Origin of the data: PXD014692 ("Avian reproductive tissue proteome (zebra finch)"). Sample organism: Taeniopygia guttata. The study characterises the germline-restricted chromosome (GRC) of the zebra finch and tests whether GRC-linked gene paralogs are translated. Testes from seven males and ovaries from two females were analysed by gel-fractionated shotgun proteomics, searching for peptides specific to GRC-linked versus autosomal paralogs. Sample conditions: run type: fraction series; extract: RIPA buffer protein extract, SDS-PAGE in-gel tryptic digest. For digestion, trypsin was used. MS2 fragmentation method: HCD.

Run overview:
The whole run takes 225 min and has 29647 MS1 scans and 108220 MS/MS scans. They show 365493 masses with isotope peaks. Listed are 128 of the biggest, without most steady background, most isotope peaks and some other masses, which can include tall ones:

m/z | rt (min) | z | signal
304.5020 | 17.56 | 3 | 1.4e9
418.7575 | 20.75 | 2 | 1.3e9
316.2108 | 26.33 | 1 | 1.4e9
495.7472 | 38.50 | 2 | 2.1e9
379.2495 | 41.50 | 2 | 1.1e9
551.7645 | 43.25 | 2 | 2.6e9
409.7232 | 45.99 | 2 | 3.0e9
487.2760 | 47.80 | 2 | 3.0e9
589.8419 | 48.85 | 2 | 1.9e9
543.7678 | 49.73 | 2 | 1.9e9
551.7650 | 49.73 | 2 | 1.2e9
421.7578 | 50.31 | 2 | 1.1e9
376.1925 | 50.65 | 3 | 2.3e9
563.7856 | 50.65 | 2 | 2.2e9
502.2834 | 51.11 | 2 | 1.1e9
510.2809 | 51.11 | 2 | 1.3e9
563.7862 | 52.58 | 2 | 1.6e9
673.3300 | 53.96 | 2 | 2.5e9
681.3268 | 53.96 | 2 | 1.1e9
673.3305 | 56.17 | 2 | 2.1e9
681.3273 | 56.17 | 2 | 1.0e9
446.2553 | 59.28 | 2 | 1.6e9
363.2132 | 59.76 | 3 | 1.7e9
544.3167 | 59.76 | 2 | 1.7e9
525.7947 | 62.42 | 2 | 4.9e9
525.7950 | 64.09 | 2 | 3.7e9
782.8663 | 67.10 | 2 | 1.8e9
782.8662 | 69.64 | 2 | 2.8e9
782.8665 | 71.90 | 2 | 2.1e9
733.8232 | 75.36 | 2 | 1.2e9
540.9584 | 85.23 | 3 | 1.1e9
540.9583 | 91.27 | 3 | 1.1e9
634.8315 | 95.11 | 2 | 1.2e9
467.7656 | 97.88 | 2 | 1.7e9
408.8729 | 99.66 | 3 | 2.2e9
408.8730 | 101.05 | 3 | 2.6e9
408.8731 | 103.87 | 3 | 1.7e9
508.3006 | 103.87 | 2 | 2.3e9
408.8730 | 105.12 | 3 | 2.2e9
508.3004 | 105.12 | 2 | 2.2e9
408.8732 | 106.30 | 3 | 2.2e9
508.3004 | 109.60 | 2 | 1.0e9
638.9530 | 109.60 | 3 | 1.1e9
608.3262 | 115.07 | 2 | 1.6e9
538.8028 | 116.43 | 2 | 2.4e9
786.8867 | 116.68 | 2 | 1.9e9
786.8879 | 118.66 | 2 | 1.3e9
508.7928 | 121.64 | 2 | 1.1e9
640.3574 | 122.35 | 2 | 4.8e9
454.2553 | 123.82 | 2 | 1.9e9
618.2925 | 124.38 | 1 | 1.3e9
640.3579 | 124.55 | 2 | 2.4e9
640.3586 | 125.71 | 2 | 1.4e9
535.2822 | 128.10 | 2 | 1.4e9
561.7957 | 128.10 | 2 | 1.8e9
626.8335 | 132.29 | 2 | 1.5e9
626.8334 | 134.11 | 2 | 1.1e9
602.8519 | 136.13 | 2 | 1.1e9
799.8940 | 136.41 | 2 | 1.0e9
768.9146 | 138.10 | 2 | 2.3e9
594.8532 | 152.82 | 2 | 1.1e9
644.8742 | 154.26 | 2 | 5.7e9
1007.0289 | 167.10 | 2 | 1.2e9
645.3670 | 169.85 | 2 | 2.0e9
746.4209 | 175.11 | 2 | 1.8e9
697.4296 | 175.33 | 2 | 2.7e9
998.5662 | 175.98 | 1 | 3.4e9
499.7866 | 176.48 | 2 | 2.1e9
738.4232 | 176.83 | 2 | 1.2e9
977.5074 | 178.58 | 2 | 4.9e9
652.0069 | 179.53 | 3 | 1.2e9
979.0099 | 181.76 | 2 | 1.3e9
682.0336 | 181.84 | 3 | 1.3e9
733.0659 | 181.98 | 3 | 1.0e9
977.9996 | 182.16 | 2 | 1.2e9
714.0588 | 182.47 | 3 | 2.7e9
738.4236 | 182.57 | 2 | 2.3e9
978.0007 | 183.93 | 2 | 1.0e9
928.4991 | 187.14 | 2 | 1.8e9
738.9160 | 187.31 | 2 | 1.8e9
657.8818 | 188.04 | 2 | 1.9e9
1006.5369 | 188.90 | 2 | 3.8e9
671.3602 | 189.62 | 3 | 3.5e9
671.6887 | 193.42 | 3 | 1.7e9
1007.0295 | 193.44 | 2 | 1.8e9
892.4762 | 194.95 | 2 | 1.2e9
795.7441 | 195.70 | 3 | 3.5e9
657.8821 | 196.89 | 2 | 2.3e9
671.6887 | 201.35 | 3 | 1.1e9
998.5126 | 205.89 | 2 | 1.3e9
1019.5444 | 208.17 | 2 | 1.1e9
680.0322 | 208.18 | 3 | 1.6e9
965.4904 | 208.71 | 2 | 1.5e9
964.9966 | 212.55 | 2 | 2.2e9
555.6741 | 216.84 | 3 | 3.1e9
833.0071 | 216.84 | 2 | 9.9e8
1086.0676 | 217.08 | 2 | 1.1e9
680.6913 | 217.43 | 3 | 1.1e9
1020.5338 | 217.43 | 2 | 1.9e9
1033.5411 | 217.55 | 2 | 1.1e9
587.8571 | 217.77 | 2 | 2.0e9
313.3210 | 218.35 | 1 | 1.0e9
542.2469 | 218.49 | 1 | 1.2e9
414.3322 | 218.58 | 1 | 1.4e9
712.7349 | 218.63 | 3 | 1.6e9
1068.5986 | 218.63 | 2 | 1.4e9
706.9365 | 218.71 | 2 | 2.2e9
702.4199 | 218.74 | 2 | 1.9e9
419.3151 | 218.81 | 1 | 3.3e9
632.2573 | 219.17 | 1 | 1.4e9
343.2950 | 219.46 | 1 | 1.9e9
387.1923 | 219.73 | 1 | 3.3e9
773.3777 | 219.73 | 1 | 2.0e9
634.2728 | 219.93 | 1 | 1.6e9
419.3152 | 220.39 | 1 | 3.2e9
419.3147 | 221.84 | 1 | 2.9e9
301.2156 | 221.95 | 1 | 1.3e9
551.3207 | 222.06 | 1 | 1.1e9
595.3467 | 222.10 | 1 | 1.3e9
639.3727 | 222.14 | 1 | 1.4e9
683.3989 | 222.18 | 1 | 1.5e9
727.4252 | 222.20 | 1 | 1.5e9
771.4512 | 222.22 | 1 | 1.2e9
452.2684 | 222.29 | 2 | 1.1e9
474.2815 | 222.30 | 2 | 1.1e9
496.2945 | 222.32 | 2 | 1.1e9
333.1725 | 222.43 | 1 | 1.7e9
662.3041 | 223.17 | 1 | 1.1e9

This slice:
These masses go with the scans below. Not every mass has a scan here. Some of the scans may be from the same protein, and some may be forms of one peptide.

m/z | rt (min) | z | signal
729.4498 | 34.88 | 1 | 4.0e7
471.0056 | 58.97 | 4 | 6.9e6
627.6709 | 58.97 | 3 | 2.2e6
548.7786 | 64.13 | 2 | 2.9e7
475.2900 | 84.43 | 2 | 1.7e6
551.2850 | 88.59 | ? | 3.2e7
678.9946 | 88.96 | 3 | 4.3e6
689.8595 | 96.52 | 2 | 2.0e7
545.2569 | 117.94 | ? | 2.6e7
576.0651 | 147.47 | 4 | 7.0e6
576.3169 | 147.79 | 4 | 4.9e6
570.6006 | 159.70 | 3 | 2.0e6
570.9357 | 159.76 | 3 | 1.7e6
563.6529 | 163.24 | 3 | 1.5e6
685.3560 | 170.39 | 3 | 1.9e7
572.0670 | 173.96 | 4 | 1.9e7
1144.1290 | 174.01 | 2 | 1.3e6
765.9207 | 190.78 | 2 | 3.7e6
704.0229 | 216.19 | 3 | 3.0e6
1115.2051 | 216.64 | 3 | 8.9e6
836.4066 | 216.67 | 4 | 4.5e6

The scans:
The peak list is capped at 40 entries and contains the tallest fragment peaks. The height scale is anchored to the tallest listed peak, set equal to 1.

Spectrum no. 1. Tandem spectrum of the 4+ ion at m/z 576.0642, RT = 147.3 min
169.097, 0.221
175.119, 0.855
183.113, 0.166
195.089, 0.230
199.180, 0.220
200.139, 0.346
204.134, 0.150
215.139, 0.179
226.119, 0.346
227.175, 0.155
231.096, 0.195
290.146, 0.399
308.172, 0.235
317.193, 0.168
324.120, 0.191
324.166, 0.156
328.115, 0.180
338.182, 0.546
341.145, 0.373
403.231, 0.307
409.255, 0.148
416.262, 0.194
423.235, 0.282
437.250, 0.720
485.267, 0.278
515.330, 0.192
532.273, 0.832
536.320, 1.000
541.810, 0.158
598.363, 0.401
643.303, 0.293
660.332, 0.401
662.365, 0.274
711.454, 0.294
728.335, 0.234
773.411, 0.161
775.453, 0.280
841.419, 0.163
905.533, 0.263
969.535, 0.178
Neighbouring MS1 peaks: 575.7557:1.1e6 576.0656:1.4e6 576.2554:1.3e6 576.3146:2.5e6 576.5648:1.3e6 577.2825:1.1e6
Fragment assignments: y1 (175.119), b2-H2O (183.113), GH internal (195.089), LL-CO internal (199.180), PQ internal (226.119), LL internal (227.175), TE internal (231.096), LGH internal (308.172), y3 (317.193), SHV internal (324.166), b3 (338.182), PQD internal (341.145), a4 (409.255), y4 (416.262), SHVV internal (423.235), b4 (437.250), y9(2+) (485.267), y5 (515.330), b5 (536.320), y10(2+) (541.810), y6-CH4SO (598.363), y6 (662.365), y7-CH4SO (711.454), y7 (775.453), y9-CH4SO (905.533), y9 (969.535)
Best candidate: ISHVVPQDTELLGHLM[Oxidation]VVAAR
Match confidence: high, 99%

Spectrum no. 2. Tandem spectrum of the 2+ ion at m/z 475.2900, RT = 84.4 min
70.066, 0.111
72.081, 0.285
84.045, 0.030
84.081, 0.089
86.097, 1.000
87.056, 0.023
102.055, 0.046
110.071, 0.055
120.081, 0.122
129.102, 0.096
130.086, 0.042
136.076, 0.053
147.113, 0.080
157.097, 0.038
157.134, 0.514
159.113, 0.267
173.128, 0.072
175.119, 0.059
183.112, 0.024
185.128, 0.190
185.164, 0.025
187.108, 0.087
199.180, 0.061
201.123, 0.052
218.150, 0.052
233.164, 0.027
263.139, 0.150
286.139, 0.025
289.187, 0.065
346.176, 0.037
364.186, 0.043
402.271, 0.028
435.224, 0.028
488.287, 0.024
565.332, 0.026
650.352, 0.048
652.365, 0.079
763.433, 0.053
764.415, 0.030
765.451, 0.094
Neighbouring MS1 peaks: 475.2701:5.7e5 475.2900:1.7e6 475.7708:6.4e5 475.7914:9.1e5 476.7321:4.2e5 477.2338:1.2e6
Fragment assignments: K-NH3 immonium (84.081), L/I immonium (86.097), y1-H2O (129.102), y1-NH3 (130.086), Y immonium (136.076), y1 (147.113), a2 (157.134), b2 (185.128), y2-NH3 (201.123), y2 (218.150), y3 (289.187), LSY-H2O internal (346.176), LSY internal (364.186), y4 (402.271), SYIA internal (435.224), y5 (565.332), y6 (652.365), y7 (765.451)
Best candidate: AILSYIAAK
Match confidence: high, 99%

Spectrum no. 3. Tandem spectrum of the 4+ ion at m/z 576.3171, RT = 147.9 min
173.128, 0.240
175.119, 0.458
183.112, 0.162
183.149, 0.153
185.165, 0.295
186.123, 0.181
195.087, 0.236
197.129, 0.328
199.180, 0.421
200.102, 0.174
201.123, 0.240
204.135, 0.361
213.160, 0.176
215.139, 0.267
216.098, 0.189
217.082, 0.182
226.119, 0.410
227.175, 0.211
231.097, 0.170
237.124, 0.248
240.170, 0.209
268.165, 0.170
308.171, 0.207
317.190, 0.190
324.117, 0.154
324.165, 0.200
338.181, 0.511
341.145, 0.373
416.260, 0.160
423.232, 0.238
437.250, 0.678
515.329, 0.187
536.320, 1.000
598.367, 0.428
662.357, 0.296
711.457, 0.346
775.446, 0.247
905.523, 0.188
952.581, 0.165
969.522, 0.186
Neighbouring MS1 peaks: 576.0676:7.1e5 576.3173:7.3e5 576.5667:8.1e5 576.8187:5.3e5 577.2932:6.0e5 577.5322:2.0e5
Fragment assignments: a2 (173.128), y1 (175.119), b2-H2O (183.112), GH internal (195.087), VP internal (197.129), LL-CO internal (199.180), b2 (201.123), DT internal (217.082), PQ internal (226.119), LL internal (227.175), TE internal (231.097), LGH internal (308.171), y3 (317.190), SHV internal (324.165), b3 (338.181), PQD internal (341.145), y4 (416.260), SHVV internal (423.232), b4 (437.250), y5 (515.329), b5 (536.320), y6-CH4SO (598.367), y6 (662.357), y7 (775.446), y9-CH4SO (905.523), y9 (969.522)
Best candidate: ISHVVPQDTELLGHLM[Oxidation]VVAAR with an M+1 precursor
Match confidence: high, 99%

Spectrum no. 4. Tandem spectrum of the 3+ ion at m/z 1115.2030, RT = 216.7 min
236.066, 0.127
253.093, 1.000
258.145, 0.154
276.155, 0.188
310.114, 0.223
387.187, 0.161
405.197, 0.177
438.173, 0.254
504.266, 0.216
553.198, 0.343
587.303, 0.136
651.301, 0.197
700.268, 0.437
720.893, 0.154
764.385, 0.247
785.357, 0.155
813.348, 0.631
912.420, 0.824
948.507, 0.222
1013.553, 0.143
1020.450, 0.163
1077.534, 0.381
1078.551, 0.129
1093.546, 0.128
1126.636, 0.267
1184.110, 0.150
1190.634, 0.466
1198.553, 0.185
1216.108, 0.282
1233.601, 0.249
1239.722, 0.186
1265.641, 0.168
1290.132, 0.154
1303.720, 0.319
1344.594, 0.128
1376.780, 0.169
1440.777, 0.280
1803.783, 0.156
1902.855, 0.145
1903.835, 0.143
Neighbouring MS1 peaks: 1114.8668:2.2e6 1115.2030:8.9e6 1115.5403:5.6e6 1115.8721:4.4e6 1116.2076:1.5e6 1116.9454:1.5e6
Fragment assignments: b2 (253.093), y2-H2O (258.145), y2 (276.155), b3 (310.114), y3-H2O (387.187), y3 (405.197), b4 (438.173), y4 (504.266), b5 (553.198), y10-NH3(2+) (587.303), y5 (651.301), b6 (700.268), y12(2+) (720.893), y6 (764.385), a7 (785.357), b7 (813.348), b8 (912.420), y8 (948.507), y9-CH4SO (1013.553), b18(2+) (1020.450), precursor-CH4SO(3+) (1093.546), y10-CH4SO (1126.636), y10 (1190.634), y21(2+) (1216.108), y11-CH4SO (1239.722), y22(2+) (1265.641), y11 (1303.720), b12 (1344.594), y12-CH4SO (1376.780), y12 (1440.777), b16 (1803.783), b17 (1902.855)
Best candidate: DHGQDFLVGNNFSWADVHLLEAILM[Oxidation]VEEK with an M+1 precursor
Match confidence: high, 99%

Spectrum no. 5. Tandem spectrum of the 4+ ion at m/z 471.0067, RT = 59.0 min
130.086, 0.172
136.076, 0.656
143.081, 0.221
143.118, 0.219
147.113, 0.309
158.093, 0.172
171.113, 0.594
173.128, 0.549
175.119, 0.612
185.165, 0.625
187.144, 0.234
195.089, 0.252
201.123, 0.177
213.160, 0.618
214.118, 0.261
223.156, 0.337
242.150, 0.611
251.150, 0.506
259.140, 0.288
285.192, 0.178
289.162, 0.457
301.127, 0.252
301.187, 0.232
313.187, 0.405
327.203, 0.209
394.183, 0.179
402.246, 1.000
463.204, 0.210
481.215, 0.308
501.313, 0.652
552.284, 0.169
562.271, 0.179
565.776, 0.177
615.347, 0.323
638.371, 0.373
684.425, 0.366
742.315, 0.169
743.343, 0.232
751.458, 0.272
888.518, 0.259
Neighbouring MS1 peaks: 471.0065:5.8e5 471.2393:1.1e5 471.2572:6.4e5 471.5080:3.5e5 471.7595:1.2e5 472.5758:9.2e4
Fragment assignments: Y immonium (136.076), LG-CO internal (143.118), y1-NH3 (158.093), LG internal (171.113), y1 (175.119), VL-CO internal (185.165), b2 (195.089), VL internal (213.160), HL-CO internal (223.156), HL internal (251.150), y3 (289.162), YH internal (301.127), VLGG internal (327.203), b4 (394.183), y4 (402.246), b5-H2O (463.204), b5 (481.215), y5 (501.313), b6-H2O (562.271), b10(2+) (565.776), y6 (638.371), b7 (743.343), y7 (751.458), y8 (888.518)
Best candidate: HGAQSVYHLHLHVLGGR
Match confidence: high, 99%

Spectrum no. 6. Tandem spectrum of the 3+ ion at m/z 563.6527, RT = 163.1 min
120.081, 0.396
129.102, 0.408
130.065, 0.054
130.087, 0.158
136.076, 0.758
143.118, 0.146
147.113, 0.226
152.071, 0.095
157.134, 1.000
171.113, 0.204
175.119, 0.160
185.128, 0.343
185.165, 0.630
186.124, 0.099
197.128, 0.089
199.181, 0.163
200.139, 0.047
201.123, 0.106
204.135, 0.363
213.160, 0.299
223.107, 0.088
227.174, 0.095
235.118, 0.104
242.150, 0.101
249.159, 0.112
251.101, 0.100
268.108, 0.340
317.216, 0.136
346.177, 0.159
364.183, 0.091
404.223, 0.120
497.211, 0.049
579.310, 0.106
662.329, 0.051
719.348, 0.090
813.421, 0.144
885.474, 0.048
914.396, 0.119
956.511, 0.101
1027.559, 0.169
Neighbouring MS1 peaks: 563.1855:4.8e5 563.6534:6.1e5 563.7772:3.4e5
Fragment assignments: y1-H2O (129.102), y1-NH3 (130.087), Y immonium (136.076), y1 (147.113), a2 (157.134), b2 (185.128), y2-H2O (186.124), y2 (204.135), LSY-H2O internal (346.177), LSY internal (364.183), y7 (885.474), y8 (956.511), y9 (1027.559)
Best candidate: AILSYIAAKYNLYGK with an M+1 precursor
Match confidence: fairly high, 90%

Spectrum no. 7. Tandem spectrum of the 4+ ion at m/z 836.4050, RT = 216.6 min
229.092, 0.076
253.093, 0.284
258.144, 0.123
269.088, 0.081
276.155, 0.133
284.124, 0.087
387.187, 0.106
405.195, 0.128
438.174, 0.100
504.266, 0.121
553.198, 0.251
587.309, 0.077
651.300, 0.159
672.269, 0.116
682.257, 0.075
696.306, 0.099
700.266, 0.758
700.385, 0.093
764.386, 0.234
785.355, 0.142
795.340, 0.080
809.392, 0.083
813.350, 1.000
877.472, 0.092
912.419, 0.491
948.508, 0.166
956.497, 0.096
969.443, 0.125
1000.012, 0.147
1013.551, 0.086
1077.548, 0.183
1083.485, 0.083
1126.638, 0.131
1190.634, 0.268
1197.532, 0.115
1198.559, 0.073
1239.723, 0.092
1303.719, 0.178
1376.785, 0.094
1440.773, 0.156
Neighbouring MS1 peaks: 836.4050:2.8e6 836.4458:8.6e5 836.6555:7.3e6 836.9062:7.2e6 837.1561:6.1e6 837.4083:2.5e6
Fragment assignments: NN internal (229.092), b2 (253.093), y2-H2O (258.144), y2 (276.155), y3-H2O (387.187), y3 (405.195), b4 (438.174), y4 (504.266), b5 (553.198), y10-NH3(2+) (587.309), y5 (651.300), a6 (672.269), b6-H2O (682.257), b6 (700.266), y6-CH4SO (700.385), y6 (764.386), a7 (785.355), b7-H2O (795.340), b7 (813.350), y7 (877.472), b8 (912.419), y8 (948.508), y16(2+) (956.497), b9 (969.443), y17(2+) (1000.012), y9-CH4SO (1013.551), y9 (1077.548), b10 (1083.485), y10-CH4SO (1126.638), y10 (1190.634), b11 (1197.532), y11-CH4SO (1239.723), y11 (1303.719), y12-CH4SO (1376.785), y12 (1440.773)
Best candidate: DHGQDFLVGNNFSWADVHLLEAILM[Oxidation]VEEK
Match confidence: high, 99%

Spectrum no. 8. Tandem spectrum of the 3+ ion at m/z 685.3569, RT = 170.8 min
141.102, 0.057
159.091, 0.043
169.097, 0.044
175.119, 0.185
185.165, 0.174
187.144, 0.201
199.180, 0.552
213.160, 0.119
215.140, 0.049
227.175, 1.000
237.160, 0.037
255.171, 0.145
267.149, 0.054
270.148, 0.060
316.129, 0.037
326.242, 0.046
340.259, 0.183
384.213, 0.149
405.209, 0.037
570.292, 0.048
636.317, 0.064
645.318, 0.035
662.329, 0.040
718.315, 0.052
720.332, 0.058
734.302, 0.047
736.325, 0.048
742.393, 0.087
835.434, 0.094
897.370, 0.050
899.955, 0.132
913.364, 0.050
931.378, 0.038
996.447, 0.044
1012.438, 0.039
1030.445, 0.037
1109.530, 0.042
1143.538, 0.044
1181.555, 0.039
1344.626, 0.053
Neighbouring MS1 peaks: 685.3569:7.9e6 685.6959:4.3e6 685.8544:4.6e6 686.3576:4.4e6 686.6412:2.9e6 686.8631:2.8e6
Fragment assignments: y1 (175.119), a2 (187.144), b2 (215.140), y9 (1181.555), y10 (1344.626)
Best candidate: TIPATILYEDDKC[Carbamidomethyl]LVFR
Match confidence: fairly high, 90%

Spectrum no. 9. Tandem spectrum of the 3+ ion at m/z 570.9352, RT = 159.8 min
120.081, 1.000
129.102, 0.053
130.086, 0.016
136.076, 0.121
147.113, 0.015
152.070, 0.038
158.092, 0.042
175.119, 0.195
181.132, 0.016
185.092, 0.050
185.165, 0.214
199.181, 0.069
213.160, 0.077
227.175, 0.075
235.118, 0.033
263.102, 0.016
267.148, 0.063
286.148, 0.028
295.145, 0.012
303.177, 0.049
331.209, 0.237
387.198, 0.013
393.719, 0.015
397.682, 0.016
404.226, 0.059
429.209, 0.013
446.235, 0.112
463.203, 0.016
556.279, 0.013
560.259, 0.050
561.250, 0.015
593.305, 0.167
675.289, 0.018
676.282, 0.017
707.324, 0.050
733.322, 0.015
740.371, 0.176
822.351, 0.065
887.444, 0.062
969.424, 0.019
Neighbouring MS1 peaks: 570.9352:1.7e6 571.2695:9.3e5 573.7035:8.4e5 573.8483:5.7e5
Fragment assignments: F immonium (120.081), y1-NH3 (158.092), y1 (175.119), a2 (185.092), PH internal (235.118), FD internal (263.102), FF-CO internal (267.148), FF internal (295.145), y3 (331.209), y4-NH3 (429.209), y4 (446.235), PHNN internal (463.203), PPHNN internal (560.259), b5 (561.250), y5 (593.305), b6 (675.289), PPHNNF internal (707.324), y6 (740.371), b7 (822.351), y7 (887.444), b8 (969.424)
Best candidate: DPPHNNFFFFDGVR with an M+2 precursor
Match confidence: high, 99%

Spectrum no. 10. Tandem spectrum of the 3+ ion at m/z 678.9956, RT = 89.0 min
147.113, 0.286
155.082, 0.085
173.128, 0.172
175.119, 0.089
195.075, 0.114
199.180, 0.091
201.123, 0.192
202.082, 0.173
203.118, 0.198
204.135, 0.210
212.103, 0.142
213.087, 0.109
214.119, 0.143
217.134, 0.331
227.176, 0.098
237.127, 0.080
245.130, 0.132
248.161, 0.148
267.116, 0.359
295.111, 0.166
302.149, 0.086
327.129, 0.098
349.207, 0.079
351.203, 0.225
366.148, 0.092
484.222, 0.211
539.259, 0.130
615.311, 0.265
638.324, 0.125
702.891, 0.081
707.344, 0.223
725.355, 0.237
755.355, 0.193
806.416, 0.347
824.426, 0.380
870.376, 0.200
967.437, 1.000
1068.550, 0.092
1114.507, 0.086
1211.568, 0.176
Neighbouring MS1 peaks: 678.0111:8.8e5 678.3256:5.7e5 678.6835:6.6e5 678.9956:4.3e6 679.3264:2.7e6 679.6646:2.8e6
Fragment assignments: y1 (147.113), a2 (173.128), b2 (201.123), GSG internal (202.082), PD internal (213.087), PF-CO internal (217.134), PF internal (245.130), y2 (248.161), PDN internal (327.129), y3 (349.207), y8(2+) (484.222), b6 (539.259), b7 (638.324), b8-H2O (707.344), b8 (725.355), y6 (755.355), b9-H2O (806.416), b9 (824.426), y7 (870.376), y8 (967.437), b11 (1068.550), y9 (1114.507), y10 (1211.568)
Best candidate: VTGSGHVSVPFPDNYETTK
Match confidence: high, 99%

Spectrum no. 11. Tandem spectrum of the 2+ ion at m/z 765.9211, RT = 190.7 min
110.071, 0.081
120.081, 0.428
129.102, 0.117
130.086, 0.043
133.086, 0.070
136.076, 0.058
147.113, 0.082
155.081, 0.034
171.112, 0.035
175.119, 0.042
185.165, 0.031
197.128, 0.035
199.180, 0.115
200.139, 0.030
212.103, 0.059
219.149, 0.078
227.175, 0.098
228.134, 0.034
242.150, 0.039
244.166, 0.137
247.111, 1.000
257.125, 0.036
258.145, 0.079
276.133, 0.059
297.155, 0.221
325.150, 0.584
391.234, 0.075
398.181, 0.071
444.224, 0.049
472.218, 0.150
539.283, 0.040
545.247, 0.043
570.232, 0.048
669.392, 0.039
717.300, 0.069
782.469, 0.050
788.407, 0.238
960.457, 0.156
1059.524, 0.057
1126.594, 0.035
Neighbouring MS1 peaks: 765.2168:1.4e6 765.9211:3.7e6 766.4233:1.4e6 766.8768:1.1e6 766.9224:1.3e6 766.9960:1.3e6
Fragment assignments: F immonium (120.081), a2 (199.180), b2 (227.175), y2 (247.111), GSL internal (258.145), b6-NH3 (539.283), b7 (669.392), b8 (782.469)
Best candidate: LLQGGSLLFQQVPM
Match confidence: low, 60%

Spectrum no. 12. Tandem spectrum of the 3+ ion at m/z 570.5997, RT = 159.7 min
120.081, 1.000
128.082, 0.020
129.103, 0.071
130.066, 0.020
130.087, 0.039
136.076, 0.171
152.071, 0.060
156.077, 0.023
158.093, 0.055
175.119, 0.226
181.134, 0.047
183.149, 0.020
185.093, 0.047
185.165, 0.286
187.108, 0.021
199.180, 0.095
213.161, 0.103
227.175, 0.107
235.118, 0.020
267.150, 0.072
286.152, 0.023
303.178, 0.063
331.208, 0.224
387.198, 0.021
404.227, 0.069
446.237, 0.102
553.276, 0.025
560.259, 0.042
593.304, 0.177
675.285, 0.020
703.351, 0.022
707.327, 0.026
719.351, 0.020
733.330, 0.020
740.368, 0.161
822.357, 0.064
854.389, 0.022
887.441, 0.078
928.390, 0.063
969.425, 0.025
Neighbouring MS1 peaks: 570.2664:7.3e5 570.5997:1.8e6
Fragment assignments: F immonium (120.081), y1-NH3 (158.093), y1 (175.119), a2 (185.093), PH internal (235.118), y3 (331.208), y4 (446.237), PPHNN internal (560.259), y5 (593.304), b6 (675.285), PPHNNF internal (707.327), y6 (740.368), b7 (822.357), y7 (887.441), b8 (969.425)
Best candidate: DPPHNNFFFFDGVR with an M+1 precursor
Match confidence: high, 99%

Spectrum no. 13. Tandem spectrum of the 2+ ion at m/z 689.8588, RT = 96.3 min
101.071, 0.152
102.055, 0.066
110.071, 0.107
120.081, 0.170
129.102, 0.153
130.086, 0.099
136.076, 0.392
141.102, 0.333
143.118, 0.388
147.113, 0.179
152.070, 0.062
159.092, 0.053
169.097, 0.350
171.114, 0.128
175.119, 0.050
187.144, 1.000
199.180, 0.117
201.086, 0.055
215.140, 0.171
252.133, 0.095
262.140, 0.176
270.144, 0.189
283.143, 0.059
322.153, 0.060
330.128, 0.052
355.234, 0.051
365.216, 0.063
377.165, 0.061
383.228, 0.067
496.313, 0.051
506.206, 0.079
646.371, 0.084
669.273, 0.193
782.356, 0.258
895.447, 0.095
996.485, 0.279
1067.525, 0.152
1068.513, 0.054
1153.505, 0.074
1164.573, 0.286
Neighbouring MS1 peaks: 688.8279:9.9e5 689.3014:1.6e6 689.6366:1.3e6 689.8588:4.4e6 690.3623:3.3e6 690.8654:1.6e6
Compared with scan 8, this peptide measures about 675.35 Da lighter. The peaks in common include scan 8's b2. Shifted by that mass: scan 8's y9 to 506.206 (y4 here), y10 to 669.273 (y5 here).
Fragment assignments: E immonium (102.055), y1-H2O (129.102), y1-NH3 (130.086), Y immonium (136.076), PA-CO internal (141.102), y1 (147.113), PA internal (169.097), a2 (187.144), b2 (215.140), PAT-H2O internal (252.133), y2 (262.140), PAT internal (270.144), a4 (355.234), b4-H2O (365.216), y3 (377.165), b4 (383.228), PATIL internal (496.313), y4 (506.206), y5 (669.273), y6 (782.356), y7 (895.447), y8 (996.485), y9 (1067.525), y10 (1164.573)
Best candidate: TIPATILYEDDK
Match confidence: high, 99%

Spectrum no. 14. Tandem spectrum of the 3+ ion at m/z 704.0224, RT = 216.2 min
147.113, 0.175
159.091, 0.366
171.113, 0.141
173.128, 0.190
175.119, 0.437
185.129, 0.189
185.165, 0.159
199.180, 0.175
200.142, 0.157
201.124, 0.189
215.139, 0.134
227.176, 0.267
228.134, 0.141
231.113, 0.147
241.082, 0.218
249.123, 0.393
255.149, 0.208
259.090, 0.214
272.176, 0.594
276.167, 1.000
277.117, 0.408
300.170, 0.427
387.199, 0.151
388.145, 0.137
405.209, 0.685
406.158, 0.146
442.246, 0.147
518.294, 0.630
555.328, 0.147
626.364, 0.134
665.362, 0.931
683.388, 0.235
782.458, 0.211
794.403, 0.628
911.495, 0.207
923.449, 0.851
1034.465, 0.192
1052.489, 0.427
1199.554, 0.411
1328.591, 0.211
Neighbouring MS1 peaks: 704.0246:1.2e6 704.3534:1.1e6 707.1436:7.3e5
Fragment assignments: W immonium (159.091), y1 (175.119), LA internal (185.129), LL-CO internal (199.180), LL internal (227.176), AGV internal (228.134), EF-CO internal (249.123), a2 (272.176), y2 (276.167), EF internal (277.117), b2 (300.170), y3-H2O (387.199), y3 (405.209), EFE internal (406.158), y4 (518.294), b5 (555.328), b6 (626.364), y5 (665.362), b7 (683.388), b8 (782.458), y6 (794.403), b9 (911.495), y7 (923.449), y8 (1052.489), y9 (1199.554), y10 (1328.591)
Best candidate: WLLAAAGVEFEEEFLETR
Match confidence: high, 99%

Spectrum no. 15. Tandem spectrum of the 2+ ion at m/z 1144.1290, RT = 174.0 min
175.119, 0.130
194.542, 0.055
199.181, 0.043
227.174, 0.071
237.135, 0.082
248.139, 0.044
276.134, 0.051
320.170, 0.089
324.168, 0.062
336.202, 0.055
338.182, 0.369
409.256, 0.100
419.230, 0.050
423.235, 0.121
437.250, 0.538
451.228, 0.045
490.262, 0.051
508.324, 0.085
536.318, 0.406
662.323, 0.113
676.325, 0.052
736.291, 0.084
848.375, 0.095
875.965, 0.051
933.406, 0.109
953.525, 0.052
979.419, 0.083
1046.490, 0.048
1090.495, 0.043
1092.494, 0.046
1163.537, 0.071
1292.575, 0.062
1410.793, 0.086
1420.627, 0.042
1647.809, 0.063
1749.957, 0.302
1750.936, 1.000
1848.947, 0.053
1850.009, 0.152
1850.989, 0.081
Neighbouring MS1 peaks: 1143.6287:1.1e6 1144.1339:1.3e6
Fragment assignments: y1 (175.119), LL-CO internal (199.181), LL internal (227.174), HV internal (237.135), b3-H2O (320.170), SHV internal (324.168), HVV internal (336.202), b3 (338.182), a4 (409.256), SHVV internal (423.235), b4 (437.250), a5 (508.324), b5 (536.318), y16(2+) (875.965), y9 (953.525), b10-NH3 (1090.495), y16 (1750.936), y17 (1850.009)
Best candidate: ISHVVPQ[Deamidated]DTELLGHLMVVAAR with an M+1 precursor
Match confidence: low, 50%
Competing matches: ISHVVPQDTELLGHLMVVAAR with an M+2 precursor [very low, 35%]

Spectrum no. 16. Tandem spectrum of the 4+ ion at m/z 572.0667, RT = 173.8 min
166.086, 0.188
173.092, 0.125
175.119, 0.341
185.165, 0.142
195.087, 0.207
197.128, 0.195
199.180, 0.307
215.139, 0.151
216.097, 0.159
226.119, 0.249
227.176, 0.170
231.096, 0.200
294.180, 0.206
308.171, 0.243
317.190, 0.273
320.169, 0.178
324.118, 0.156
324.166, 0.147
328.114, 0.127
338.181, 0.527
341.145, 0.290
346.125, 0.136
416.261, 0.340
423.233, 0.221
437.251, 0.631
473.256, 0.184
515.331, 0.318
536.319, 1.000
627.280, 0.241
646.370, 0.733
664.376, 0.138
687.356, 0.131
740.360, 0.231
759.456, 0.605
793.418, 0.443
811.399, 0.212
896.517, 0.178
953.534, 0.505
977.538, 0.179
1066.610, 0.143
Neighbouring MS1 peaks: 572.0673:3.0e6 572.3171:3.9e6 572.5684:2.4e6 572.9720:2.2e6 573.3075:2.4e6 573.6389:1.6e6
Compared with scan 1, this peptide measures about 15.99 Da lighter. Shared peaks include scan 1's b3, b4, b5, y1, y3, y4 and y5. Shifted by that mass: scan 1's y6 to 646.370, y7 to 759.456, y9 to 953.534.
Fragment assignments: y1 (175.119), GH internal (195.087), VP internal (197.128), LL-CO internal (199.180), PQ internal (226.119), LL internal (227.176), TE internal (231.096), LGH internal (308.171), y3 (317.190), b3-H2O (320.169), SHV internal (324.166), DTE-H2O internal (328.114), b3 (338.181), PQD internal (341.145), DTE internal (346.125), y4 (416.261), SHVV internal (423.233), b4 (437.251), y5 (515.331), b5 (536.319), y6 (646.370), y7 (759.456), y8 (896.517), y9 (953.534), y10 (1066.610)
Best candidate: ISHVVPQDTELLGHLMVVAAR
Match confidence: high, 99%
Likely interfering peptide: RPPLAEELALSMDFK, 3+, precursor 572.97. Ions: y2 (294.180), y5 (627.280), b6 (664.376), y6 (740.360), b7 (793.418), y7 (811.399), b9 (977.538)

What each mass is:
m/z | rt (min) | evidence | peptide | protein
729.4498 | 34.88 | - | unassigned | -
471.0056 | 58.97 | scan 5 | HGAQSVYHLHLHVLGGR | HINT2
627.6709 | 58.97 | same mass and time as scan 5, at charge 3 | HGAQSVYHLHLHVLGGR | HINT2
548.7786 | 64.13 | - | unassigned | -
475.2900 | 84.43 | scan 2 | AILSYIAAK | glutathione transferase (H0ZRL4)
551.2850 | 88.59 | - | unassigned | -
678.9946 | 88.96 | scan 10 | VTGSGHVSVPFPDNYETTK | SPCS3
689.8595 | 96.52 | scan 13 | TIPATILYEDDK | HINT2
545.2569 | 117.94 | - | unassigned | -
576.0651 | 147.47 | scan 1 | ISHVVPQDTELLGHLM[Oxidation]VVAAR | HINT2
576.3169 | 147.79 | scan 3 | ISHVVPQDTELLGHLM[Oxidation]VVAAR with an M+1 precursor | HINT2
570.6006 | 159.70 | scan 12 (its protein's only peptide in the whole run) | DPPHNNFFFFDGVR with an M+1 precursor | SUMO-activating enzyme subunit 1 (A0A674HBW5) (rests on one peptide)
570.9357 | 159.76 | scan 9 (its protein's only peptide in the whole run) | DPPHNNFFFFDGVR with an M+2 precursor | SUMO-activating enzyme subunit 1 (A0A674HBW5) (rests on one peptide)
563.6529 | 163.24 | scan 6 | AILSYIAAKYNLYGK with an M+1 precursor | glutathione transferase (H0ZRL4)
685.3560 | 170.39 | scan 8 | TIPATILYEDDKC[Carbamidomethyl]LVFR | HINT2
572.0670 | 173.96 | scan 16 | ISHVVPQDTELLGHLMVVAAR | HINT2
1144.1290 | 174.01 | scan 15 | ISHVVPQ[Deamidated]DTELLGHLMVVAAR with an M+1 precursor (uncertain) | HINT2
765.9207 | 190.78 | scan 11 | LLQGGSLLFQQVPM (uncertain) | glutathione transferase (H0ZRL4), if the peptide is right
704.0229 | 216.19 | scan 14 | WLLAAAGVEFEEEFLETR | glutathione transferase (H0ZRL4)
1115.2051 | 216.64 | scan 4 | DHGQDFLVGNNFSWADVHLLEAILM[Oxidation]VEEK with an M+1 precursor | a variant or close relative of glutathione transferase (H0ZRL4)
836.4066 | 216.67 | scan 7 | DHGQDFLVGNNFSWADVHLLEAILM[Oxidation]VEEK | a variant or close relative of glutathione transferase (H0ZRL4)

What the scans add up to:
- Scans 1, 3, 5, 8, 13, 15 and 16: 4 peptides of Histidine triad nucleotide binding protein 2 (HINT2, H0YUB3). These scans cover residues 60-76, 97-117 and 137-153 of its 160 residues.
- Scans 2, 4, 6, 7 and 14: 4 peptides of glutathione transferase (LOC100190440, H0ZRL4) or of its close relatives. Scan 11 may belong here too.